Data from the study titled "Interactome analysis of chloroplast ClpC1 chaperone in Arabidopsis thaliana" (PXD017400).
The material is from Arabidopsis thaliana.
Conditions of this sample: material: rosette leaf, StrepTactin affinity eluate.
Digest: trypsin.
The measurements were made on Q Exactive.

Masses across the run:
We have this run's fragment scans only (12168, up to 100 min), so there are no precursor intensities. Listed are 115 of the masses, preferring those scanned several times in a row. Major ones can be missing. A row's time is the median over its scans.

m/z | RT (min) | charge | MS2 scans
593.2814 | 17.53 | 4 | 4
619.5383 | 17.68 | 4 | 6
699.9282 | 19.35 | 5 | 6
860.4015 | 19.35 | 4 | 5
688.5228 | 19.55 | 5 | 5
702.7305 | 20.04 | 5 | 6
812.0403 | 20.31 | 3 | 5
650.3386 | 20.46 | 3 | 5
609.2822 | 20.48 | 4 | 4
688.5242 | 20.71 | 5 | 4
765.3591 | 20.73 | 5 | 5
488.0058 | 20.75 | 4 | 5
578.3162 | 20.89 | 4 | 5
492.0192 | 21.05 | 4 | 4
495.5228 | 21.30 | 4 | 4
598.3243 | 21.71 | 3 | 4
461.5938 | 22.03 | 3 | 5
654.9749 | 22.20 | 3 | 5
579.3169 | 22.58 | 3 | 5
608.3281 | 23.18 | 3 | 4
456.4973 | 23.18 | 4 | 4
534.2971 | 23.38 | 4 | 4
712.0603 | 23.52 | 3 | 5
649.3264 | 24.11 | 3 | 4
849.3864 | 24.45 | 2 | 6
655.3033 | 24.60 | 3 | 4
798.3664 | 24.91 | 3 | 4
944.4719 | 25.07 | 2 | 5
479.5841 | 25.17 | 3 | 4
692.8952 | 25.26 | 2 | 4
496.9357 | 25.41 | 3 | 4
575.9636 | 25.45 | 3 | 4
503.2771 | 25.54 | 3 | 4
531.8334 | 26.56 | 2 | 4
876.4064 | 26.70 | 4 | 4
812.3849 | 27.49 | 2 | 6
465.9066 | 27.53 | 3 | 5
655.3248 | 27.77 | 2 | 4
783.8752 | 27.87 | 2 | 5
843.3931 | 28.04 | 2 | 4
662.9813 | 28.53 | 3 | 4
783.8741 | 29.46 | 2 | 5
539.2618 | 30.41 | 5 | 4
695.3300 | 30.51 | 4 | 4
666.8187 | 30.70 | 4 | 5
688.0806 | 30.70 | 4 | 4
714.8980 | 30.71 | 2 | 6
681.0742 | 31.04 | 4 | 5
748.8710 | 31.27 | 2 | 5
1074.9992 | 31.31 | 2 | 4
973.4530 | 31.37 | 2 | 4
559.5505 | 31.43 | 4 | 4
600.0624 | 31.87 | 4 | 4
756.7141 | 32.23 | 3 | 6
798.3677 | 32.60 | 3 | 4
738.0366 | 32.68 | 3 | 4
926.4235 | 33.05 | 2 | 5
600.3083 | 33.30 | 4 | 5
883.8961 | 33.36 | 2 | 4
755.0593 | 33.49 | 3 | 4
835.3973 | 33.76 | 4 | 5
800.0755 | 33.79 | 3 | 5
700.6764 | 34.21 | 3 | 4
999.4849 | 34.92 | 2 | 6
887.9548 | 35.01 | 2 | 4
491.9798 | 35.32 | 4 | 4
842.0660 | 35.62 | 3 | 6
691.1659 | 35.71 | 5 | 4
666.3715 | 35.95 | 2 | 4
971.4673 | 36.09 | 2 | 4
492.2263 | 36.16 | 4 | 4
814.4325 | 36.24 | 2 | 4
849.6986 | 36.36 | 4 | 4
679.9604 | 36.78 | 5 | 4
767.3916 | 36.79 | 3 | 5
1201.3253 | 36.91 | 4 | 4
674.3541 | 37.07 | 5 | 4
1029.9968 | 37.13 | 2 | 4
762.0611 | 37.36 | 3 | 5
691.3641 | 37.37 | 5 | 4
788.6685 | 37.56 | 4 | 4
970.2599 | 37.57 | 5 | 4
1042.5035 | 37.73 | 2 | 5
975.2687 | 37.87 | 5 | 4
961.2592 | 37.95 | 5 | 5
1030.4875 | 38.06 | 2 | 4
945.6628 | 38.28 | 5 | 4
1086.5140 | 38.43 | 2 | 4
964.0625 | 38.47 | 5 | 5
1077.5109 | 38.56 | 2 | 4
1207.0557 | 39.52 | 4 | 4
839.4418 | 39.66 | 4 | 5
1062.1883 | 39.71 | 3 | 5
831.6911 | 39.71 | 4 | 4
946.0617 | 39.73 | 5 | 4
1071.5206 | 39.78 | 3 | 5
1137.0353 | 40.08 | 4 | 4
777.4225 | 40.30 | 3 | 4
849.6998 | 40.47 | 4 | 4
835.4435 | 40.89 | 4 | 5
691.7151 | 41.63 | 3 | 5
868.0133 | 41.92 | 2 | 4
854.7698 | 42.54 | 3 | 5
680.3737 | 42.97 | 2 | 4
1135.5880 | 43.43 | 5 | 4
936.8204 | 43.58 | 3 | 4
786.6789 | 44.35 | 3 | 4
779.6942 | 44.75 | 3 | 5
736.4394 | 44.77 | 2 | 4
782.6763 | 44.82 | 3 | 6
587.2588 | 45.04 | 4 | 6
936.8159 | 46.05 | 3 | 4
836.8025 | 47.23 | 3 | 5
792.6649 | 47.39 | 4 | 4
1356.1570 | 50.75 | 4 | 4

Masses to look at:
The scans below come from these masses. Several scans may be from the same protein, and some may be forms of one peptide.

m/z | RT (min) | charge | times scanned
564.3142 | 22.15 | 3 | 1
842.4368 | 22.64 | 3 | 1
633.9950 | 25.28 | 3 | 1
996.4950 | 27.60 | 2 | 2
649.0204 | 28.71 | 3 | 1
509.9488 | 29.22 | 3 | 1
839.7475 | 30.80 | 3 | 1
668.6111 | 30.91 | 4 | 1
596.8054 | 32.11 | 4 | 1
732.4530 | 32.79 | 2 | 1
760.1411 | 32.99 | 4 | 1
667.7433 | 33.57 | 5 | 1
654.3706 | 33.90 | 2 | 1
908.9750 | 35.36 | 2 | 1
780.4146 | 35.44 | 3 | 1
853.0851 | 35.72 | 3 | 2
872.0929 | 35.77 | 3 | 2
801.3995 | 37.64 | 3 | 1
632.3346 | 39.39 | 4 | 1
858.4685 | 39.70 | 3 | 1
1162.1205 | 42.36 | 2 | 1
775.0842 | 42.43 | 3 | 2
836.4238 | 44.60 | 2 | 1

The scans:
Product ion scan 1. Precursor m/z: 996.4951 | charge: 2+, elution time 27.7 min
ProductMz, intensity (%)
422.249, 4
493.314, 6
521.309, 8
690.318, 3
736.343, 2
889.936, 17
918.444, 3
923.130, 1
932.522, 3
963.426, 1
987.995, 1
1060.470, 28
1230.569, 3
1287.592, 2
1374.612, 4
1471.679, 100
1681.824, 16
What each peak is:
690.318 → y6
963.426 → y9
1060.470 → y10
1230.569 → y12
1287.592 → y13
1374.612 → y14
1471.679 → y15
736.343 → y15++
1681.824 → y17
889.936 → y18++
918.444 → y19++
521.309 → b6
932.522 → b11
493.314 → a6
987.995 → precursor-NH3++
Candidate peptides:
  VGGPPLPSGGLPGTDNSDQAR - 0.99
Source protein: Oxygen-evolving enhancer protein 3-2, chloroplastic (PSBQ2, Q41932)

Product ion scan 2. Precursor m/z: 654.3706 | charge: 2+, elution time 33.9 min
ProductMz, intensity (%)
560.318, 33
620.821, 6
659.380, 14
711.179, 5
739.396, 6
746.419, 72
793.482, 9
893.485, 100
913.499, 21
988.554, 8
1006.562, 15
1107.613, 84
What each peak is:
560.318 → y6
659.380 → y7
746.419 → y8
893.485 → y9
1006.562 → y10
1107.613 → y11
988.554 → y10-H2O
Candidate peptides:
  TVTLFSVGTGGIR - 0.99
Source protein: hypothetical protein (At3g18580, A0A384L859)

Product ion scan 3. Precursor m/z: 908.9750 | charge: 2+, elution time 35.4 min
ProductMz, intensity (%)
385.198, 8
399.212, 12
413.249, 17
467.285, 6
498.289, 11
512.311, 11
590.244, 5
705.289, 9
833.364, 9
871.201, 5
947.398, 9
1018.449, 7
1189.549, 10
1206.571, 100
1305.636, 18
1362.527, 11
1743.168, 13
What each peak is:
1206.571 → y10
1305.636 → y11
512.311 → b5
1189.549 → y10-NH3
Candidate peptides:
  AEVVLVEMQNHHVSPK - 0.60
Source protein: Pentatricopeptide repeat-containing protein At2g35130 (At2g35130, O82178), if the peptide is right

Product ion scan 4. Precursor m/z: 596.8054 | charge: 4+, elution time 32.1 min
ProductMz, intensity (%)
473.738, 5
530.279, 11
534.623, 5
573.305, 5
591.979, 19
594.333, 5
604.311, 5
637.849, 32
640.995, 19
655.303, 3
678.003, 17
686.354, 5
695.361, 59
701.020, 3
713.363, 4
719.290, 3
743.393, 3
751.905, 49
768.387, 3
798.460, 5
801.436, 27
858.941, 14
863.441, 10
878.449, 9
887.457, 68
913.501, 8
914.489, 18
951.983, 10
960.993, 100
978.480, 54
What each peak is:
604.311 → y5
473.738 → y8++
530.279 → y9++
594.333 → y10++
637.849 → y11++
695.361 → y12++
751.905 → y13++
801.436 → y14++
534.623 → y14+++
858.941 → y15++
887.457 → y16++
591.979 → y16+++
960.993 → y17++
640.995 → y17+++
686.354 → y12-H2O++
743.393 → y13-NH3++
878.449 → y16-H2O++
951.983 → y17-H2O++
Candidate peptides:
  TFSQFGDVIDSKIINDRESGR - 0.99
Source protein: Glycine-rich RNA-binding protein 8 (RBG8, Q03251)

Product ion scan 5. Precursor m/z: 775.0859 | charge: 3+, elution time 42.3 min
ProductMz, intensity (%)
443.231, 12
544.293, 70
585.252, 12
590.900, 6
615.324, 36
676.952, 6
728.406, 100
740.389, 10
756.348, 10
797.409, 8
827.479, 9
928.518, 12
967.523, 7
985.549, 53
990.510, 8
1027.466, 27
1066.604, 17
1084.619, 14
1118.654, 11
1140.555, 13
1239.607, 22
What each peak is:
544.293 → y5
615.324 → y6
728.406 → y7
827.479 → y8
928.518 → y9
985.549 → y10
1084.619 → y11
443.231 → b4
756.348 → b7
1027.466 → b10
1140.555 → b11
1239.607 → b12
967.523 → y10-H2O
1066.604 → y11-H2O
585.252 → internal PSEVGD
Candidate peptides:
  TNLNPSEVGDIVVGTVLAPGSQR - 0.99
Source protein: 3-ketoacyl-CoA thiolase 2, peroxisomal (PED1, Q56WD9)

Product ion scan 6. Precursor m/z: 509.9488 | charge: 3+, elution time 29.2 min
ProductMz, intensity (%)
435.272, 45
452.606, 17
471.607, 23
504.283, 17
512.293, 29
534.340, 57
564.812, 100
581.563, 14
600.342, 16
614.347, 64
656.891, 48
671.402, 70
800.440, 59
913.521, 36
What each peak is:
435.272 → y3
534.340 → y4
671.402 → y5
800.440 → y6
913.521 → y7
564.812 → y9++
614.347 → y10++
471.607 → y12+++
512.293 → y8-H2O++
Candidate peptides:
  DGKVSQLEHVFIR - 0.99
Source protein: Small nuclear ribonucleoprotein SmD3b (SMD3B, Q9LM92) (or a close relative)

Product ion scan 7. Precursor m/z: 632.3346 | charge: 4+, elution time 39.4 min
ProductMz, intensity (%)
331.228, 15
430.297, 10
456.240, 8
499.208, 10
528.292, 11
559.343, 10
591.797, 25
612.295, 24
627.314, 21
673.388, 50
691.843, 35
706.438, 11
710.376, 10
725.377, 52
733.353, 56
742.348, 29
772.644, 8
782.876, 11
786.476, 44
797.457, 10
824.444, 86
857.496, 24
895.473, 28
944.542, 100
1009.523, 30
What each peak is:
331.228 → y3
430.297 → y4
559.343 → y5
673.388 → y6
786.476 → y7
857.496 → y8
944.542 → y9
591.797 → b10++
627.314 → b11++
691.843 → b12++
742.348 → b13++
733.353 → b13-H2O++
782.876 → b14-H2O++
Candidate peptides:
  KSPSQAEKYYAETVSALNEVLAK - 0.99
Source protein: Oxygen-evolving enhancer protein 3-1, chloroplastic (PSBQ1, Q9XFT3)

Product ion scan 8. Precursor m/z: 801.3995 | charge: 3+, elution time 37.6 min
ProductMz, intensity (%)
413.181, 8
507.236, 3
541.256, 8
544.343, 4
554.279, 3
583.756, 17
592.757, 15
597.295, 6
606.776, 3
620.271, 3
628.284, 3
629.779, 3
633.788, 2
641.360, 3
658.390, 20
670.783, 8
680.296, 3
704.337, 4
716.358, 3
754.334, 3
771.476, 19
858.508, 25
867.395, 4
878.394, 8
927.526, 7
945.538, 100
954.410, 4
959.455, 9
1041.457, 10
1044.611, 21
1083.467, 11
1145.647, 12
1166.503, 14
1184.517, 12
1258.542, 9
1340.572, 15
What each peak is:
544.343 → y5
658.390 → y6
771.476 → y7
858.508 → y8
945.538 → y9
1044.611 → y10
1145.647 → y11
878.394 → b8
1041.457 → b9
641.360 → y6-NH3
927.526 → y9-H2O
620.271 → b11-H2O++
1340.572 → b12-H2O
670.783 → b12-H2O++
Candidate peptides:
  SSPDAEKYYSETVSSLNNVLAK - 0.90
Source protein: Oxygen-evolving enhancer protein 3-2, chloroplastic (PSBQ2, Q41932)

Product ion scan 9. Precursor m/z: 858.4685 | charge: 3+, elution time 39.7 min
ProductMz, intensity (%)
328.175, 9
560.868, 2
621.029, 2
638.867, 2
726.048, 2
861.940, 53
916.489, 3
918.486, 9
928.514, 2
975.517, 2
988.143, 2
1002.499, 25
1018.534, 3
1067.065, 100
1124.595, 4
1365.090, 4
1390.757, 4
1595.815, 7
What each peak is:
861.940 → y15++
918.486 → y16++
1018.534 → y18++
1067.065 → y19++
Candidate peptides:
  EVVLPSLIPVVPEPELERESGER - 0.60
Source protein: Adenine nucleotide alpha hydrolases-like superfamily protein (RD2, Q94II5), if the peptide is right

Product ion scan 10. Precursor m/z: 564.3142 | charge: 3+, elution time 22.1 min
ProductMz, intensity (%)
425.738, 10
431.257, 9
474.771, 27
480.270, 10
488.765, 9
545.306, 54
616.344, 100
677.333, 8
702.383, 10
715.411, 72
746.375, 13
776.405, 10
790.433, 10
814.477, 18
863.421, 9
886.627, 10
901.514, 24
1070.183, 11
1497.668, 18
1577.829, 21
What each peak is:
545.306 → y5
616.344 → y6
715.411 → y7
814.477 → y8
901.514 → y9
677.333 → b5
488.765 → b8++
Candidate peptides:
  YRDKNISVVAGIEAR - 0.90
Source protein: Adenine phosphoribosyltransferase 3 (APT3, Q9SUW2)

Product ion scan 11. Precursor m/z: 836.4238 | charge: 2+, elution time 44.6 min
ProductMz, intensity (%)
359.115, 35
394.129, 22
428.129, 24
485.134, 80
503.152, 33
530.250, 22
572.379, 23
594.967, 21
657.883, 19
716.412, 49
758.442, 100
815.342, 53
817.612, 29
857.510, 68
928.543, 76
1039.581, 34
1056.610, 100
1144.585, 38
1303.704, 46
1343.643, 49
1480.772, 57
What each peak is:
572.379 → y6
758.442 → y8
857.510 → y9
928.543 → y10
1056.610 → y11
503.152 → b5
815.342 → b8
1039.581 → y11-NH3
428.129 → b4-H2O
Candidate peptides:
  [-17.0265]-QC[+57.0215]SSGLQAVADVAAAIK - 0.90
Source protein: 3-ketoacyl-CoA thiolase 2, peroxisomal (PED1, Q56WD9) (or a close relative)

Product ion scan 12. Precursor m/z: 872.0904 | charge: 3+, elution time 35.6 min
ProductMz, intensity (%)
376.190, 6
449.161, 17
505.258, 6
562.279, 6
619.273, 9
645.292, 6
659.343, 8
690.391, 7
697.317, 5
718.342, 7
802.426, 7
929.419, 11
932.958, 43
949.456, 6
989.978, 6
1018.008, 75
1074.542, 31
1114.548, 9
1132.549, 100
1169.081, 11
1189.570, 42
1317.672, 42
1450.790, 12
What each peak is:
505.258 → y5
1132.549 → y12
1317.672 → y13
659.343 → y13++
932.958 → y18++
1018.008 → y20++
1074.542 → y21++
1114.548 → y12-H2O
449.161 → b4-H2O
619.273 → b6-H2O
989.978 → b19-H2O++
376.190 → internal IFD
Candidate peptides:
  YDSTLGIFDADVK[+57.0215]PSGDSALSVDGK - 0.30
Source protein: Glyceraldehyde-3-phosphate dehydrogenase GAPA2, chloroplastic (GAPA2, Q9LPW0), if the peptide is right

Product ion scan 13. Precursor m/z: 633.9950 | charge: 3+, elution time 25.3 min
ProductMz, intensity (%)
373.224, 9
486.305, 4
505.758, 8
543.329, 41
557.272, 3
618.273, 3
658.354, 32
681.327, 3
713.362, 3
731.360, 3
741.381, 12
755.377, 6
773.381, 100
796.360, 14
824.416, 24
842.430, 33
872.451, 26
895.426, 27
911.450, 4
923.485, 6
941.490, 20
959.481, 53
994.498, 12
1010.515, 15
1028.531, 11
What each peak is:
373.224 → y3
486.305 → y4
543.329 → y5
658.354 → y6
773.381 → y7
872.451 → y8
959.481 → y9
741.381 → b7
842.430 → b8
941.490 → b9
1028.531 → b10
755.377 → y7-H2O
824.416 → b8-H2O
923.485 → b9-H2O
1010.515 → b10-H2O
505.758 → b10-H2O++
Candidate peptides:
  TGDEKPITVSVDDGIRPT - 0.99
Source protein: 3-ketoacyl-CoA thiolase 2, peroxisomal (PED1, Q56WD9)

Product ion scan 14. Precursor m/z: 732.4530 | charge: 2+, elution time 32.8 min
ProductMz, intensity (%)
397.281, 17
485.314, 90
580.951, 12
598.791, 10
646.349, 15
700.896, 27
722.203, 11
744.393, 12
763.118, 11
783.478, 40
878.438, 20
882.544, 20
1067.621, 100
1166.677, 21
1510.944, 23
What each peak is:
485.314 → y4
783.478 → y7
882.544 → y8
1067.621 → y10
1166.677 → y11
397.281 → b4
Candidate peptides:
  AILVGQVGQLPLQK - 0.90
Source protein: hypothetical protein (At3g18580, A0A384L859)

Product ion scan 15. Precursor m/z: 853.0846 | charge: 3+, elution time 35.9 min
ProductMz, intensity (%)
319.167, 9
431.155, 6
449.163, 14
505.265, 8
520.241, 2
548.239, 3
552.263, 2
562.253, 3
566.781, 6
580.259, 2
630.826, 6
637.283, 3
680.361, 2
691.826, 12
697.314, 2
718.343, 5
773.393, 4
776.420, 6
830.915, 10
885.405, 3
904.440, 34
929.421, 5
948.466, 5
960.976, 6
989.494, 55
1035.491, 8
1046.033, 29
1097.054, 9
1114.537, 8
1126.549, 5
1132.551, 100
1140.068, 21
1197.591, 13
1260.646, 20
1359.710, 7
What each peak is:
319.167 → y3
505.265 → y5
776.420 → y8
948.466 → y10
1035.491 → y11
1132.551 → y12
566.781 → y12++
1260.646 → y13
630.826 → y13++
1359.710 → y14
680.361 → y14++
773.393 → y16++
830.915 → y17++
904.440 → y18++
960.976 → y19++
989.494 → y20++
1046.033 → y21++
1140.068 → y23++
1197.591 → y24++
580.259 → b5
637.283 → b6
1114.537 → y12-H2O
449.163 → b4-H2O
562.253 → b5-H2O
Candidate peptides:
  YDSTLGIFDADVKPSGDSALSVDGK - 0.99
Source protein: Glyceraldehyde-3-phosphate dehydrogenase GAPA2, chloroplastic (GAPA2, Q9LPW0)

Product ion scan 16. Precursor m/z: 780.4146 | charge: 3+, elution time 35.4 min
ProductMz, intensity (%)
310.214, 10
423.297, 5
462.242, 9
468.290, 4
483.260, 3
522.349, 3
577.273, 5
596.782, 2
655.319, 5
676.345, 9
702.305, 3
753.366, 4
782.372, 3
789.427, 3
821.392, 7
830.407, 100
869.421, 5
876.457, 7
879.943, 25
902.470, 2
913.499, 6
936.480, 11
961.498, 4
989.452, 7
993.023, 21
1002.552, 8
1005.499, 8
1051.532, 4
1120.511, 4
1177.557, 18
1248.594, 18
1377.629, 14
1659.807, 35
What each peak is:
462.242 → y3
577.273 → y4
676.345 → y5
789.427 → y6
876.457 → y7
1005.499 → y8
1120.511 → y9
1177.557 → y10
1248.594 → y11
1377.629 → y12
753.366 → y13++
1659.807 → y15
830.407 → y15++
879.943 → y16++
936.480 → y17++
993.023 → y18++
468.290 → b5
821.392 → y15-H2O++
310.214 → internal PVI
423.297 → internal PVII
483.260 → internal PGKEA
Candidate peptides:
  SAPVIIVPGKEAGDESIVDWTR - 0.99
Source protein: Adenine nucleotide alpha hydrolases-like superfamily protein (RD2, Q94II5)

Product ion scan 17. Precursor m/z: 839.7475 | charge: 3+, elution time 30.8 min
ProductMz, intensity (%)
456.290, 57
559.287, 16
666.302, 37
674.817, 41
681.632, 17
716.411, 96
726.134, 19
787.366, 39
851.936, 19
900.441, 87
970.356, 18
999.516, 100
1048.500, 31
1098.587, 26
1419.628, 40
What each peak is:
787.366 → y7
900.441 → y8
999.516 → y9
1098.587 → y10
1048.500 → b9
674.817 → b12++
1419.628 → b13
666.302 → b12-NH3++
Candidate peptides:
  NN[+0.9840]GTIIRYDDNAAVVIDQEGNPK - 0.80
  N[+0.9840]NGTIIRYDDNAAVVIDQEGNPK - 0.10
Source protein: Large ribosomal subunit protein uL14c (rpl14, P56792)

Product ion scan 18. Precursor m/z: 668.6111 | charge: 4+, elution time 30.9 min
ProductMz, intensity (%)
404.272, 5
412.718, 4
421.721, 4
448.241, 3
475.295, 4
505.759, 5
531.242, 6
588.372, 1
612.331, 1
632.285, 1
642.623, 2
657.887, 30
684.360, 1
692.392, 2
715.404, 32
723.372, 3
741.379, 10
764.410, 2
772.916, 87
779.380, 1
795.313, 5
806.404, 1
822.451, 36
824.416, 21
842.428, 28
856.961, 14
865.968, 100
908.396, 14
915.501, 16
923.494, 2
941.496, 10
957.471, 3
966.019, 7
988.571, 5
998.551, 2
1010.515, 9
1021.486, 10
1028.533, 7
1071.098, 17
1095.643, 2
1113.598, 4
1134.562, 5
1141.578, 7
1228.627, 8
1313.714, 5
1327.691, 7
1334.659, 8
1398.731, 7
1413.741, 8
Compared with scan 13, the neutral mass is about 771.45 Da heavier. Recurring here: scan 13's b7, b8, b9 and b10.
What each peak is:
475.295 → y5
588.372 → y6
988.571 → y10
657.887 → y13++
715.404 → y14++
772.916 → y15++
822.451 → y16++
865.968 → y17++
915.501 → y18++
966.019 → y19++
1071.098 → y21++
531.242 → b5
741.379 → b7
842.428 → b8
421.721 → b8++
941.496 → b9
1028.533 → b10
764.410 → y15-NH3++
856.961 → y17-H2O++
723.372 → b7-H2O
824.416 → b8-H2O
412.718 → b8-H2O++
923.494 → b9-H2O
1010.515 → b10-H2O
505.759 → b10-H2O++
Candidate peptides:
  TGDEKPITVSVDDGIRPTTTLASLGK - 0.90
Source protein: 3-ketoacyl-CoA thiolase 2, peroxisomal (PED1, Q56WD9)

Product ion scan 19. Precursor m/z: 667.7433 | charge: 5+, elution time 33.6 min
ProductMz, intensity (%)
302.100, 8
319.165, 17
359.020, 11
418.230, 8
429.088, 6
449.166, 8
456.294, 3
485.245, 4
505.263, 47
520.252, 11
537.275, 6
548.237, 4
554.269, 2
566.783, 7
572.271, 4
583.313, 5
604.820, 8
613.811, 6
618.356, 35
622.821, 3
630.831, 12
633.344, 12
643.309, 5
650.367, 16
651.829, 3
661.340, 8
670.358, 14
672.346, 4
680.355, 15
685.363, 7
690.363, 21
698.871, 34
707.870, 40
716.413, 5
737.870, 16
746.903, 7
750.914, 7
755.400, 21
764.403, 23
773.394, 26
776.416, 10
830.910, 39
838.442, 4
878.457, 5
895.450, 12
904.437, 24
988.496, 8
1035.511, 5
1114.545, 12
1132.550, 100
Compared with scan 15, the neutral mass is about 777.45 Da heavier. Recurring here: scan 15's y11, y12, y12++, y13++, y14++, y16++, y17++ and y18++.
What each peak is:
319.165 → y3
418.230 → y4
505.263 → y5
618.356 → y6
776.416 → y8
1035.511 → y11
1132.550 → y12
566.783 → y12++
630.831 → y13++
680.355 → y14++
737.870 → y15++
773.394 → y16++
830.910 → y17++
554.269 → y17+++
904.437 → y18++
537.275 → b5
650.367 → b6
622.821 → b11++
707.870 → b13++
764.403 → b14++
895.450 → b16++
988.496 → b18++
672.346 → y7-NH3
1114.545 → y12-H2O
520.252 → b5-NH3
633.344 → b6-NH3
613.811 → b11-H2O++
670.358 → b12-H2O++
698.871 → b13-H2O++
755.400 → b14-H2O++
302.100 → internal DAD
449.166 → internal FDAD
Candidate peptides:
  QASHLLKYDSTLGIFDADVKPSGDSALSVDGK - 0.99
Source protein: Glyceraldehyde-3-phosphate dehydrogenase GAPA2, chloroplastic (GAPA2, Q9LPW0)

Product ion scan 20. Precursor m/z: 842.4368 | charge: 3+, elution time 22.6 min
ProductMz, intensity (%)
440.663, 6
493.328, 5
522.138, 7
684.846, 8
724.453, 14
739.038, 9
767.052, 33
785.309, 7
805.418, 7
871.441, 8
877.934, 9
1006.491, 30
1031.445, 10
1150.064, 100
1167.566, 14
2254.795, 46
What each peak is:
724.453 → y6
684.846 → y12++
877.934 → y15++
1006.491 → y17++
1150.064 → y20++
1167.566 → b21-NH3++
Candidate peptides:
  IISSIEQKEESRGNDDHVSLIR - 0.60
Source protein: 14-3-3-like protein GF14 chi (GRF1, P42643), if the peptide is right

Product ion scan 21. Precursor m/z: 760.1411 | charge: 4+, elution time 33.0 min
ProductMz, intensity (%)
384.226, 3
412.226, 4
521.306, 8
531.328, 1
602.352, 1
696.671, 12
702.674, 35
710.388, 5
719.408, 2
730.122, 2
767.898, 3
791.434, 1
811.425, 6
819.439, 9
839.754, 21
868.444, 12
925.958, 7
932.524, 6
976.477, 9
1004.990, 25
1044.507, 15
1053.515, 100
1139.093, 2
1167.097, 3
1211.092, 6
What each peak is:
531.328 → y4
602.352 → y5
710.388 → y12++
767.898 → y13++
811.425 → y14++
868.444 → y15++
925.958 → y16++
976.477 → y17++
1004.990 → y18++
1053.515 → y19++
702.674 → y19+++
1167.097 → y22++
839.754 → y24+++
521.306 → b6
819.439 → b10
932.524 → b11
1044.507 → y19-H2O++
Candidate peptides:
  VGGPPLPSGGLPGTDNSDQARDFSLALKDR - 0.90
Source protein: Oxygen-evolving enhancer protein 3-2, chloroplastic (PSBQ2, Q41932)

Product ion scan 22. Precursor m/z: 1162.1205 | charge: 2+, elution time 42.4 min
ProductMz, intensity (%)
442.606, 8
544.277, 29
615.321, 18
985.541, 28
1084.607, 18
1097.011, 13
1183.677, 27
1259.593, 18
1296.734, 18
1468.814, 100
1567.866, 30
Same neutral mass as scan 5, at another charge and at about the same time. Shared peaks include that scan's y6, y10 and y11.
What each peak is:
544.277 → y5
615.321 → y6
985.541 → y10
1084.607 → y11
1183.677 → y12
1468.814 → y15
1567.866 → y16
Candidate peptides:
  TNLNPSEVGDIVVGTVLAPGSQR - 0.90
Source protein: 3-ketoacyl-CoA thiolase 2, peroxisomal (PED1, Q56WD9)

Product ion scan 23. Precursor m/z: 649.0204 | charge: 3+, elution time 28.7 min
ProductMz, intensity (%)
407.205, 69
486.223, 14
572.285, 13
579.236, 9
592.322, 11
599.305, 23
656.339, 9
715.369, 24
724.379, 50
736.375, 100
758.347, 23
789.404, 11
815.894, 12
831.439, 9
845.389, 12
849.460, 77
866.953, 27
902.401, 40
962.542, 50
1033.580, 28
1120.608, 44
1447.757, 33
What each peak is:
407.205 → y4
592.322 → y6
736.375 → y8
849.460 → y9
962.542 → y10
1033.580 → y11
1120.608 → y12
1447.757 → y15
724.379 → y15++
866.953 → y18++
715.369 → y15-H2O++
486.223 → internal PTESA
599.305 → internal PTESAI
Candidate peptides:
  VIGVEPTESAILSGGKPGPH - 0.90
Source protein: Cysteine synthase, chloroplastic/chromoplastic (OASB, P47999)

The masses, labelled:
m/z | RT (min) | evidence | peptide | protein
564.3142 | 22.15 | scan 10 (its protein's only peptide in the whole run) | YRDKNISVVAGIEAR | APT3 (rests on one peptide)
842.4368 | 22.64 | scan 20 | IISSIEQKEESRGNDDHVSLIR (uncertain) | GRF1, if the peptide is right
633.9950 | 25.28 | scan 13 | TGDEKPITVSVDDGIRPT | PED1
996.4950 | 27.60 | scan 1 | VGGPPLPSGGLPGTDNSDQAR | PSBQ2
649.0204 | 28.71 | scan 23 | VIGVEPTESAILSGGKPGPH | OASB
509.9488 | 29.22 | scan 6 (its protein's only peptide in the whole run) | DGKVSQLEHVFIR | SMD3B (or a close relative) (rests on one peptide)
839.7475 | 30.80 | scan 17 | NN[+0.9840]GTIIRYDDNAAVVIDQEGNPK (site uncertain) | rpl14
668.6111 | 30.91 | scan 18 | TGDEKPITVSVDDGIRPTTTLASLGK | PED1
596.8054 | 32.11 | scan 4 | TFSQFGDVIDSKIINDRESGR | RBG8
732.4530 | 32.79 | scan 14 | AILVGQVGQLPLQK | hypothetical protein (A0A384L859)
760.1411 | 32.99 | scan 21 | VGGPPLPSGGLPGTDNSDQARDFSLALKDR | PSBQ2
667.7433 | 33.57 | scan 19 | QASHLLKYDSTLGIFDADVKPSGDSALSVDGK | GAPA2
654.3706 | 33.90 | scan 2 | TVTLFSVGTGGIR | hypothetical protein (A0A384L859)
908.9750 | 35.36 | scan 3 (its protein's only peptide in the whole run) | AEVVLVEMQNHHVSPK (uncertain) | At2g35130, if the peptide is right (rests on one peptide)
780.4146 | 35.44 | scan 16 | SAPVIIVPGKEAGDESIVDWTR | RD2
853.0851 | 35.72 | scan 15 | YDSTLGIFDADVKPSGDSALSVDGK | GAPA2
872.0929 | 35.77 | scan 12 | YDSTLGIFDADVK[+57.0215]PSGDSALSVDGK (only a guess) | GAPA2, if the peptide is right
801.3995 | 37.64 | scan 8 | SSPDAEKYYSETVSSLNNVLAK | PSBQ2
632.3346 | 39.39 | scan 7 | KSPSQAEKYYAETVSALNEVLAK | PSBQ1
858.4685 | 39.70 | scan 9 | EVVLPSLIPVVPEPELERESGER (uncertain) | RD2, if the peptide is right
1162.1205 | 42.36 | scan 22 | TNLNPSEVGDIVVGTVLAPGSQR | PED1
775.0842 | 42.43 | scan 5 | TNLNPSEVGDIVVGTVLAPGSQR | PED1
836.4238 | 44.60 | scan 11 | [-17.0265]-QC[+57.0215]SSGLQAVADVAAAIK | PED1 (or a close relative)

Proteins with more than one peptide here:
- Scans 1, 8 and 21: 3 peptides of Oxygen-evolving enhancer protein 3-2, chloroplastic (PSBQ2, Q41932). These scans cover residues 89-118 and 207-228 of its 230 residues.
- Scans 2 and 14: 2 peptides of hypothetical protein (At3g18580, A0A384L859). These scans cover residues 83-96 and 103-115 of its 217 residues.
- Scans 5, 11, 13, 18 and 22: 4 peptides of 3-ketoacyl-CoA thiolase 2, peroxisomal (PED1, Q56WD9). These scans cover residues 90-112, 137-153 and 250-275 of its 462 residues. 1 of the peptides could also come from a close relative.
- Scans 15 and 19: 2 peptides of Glyceraldehyde-3-phosphate dehydrogenase GAPA2, chloroplastic (GAPA2, Q9LPW0). These scans cover residues 104-135 of its 399 residues. Scan 12 may belong here too.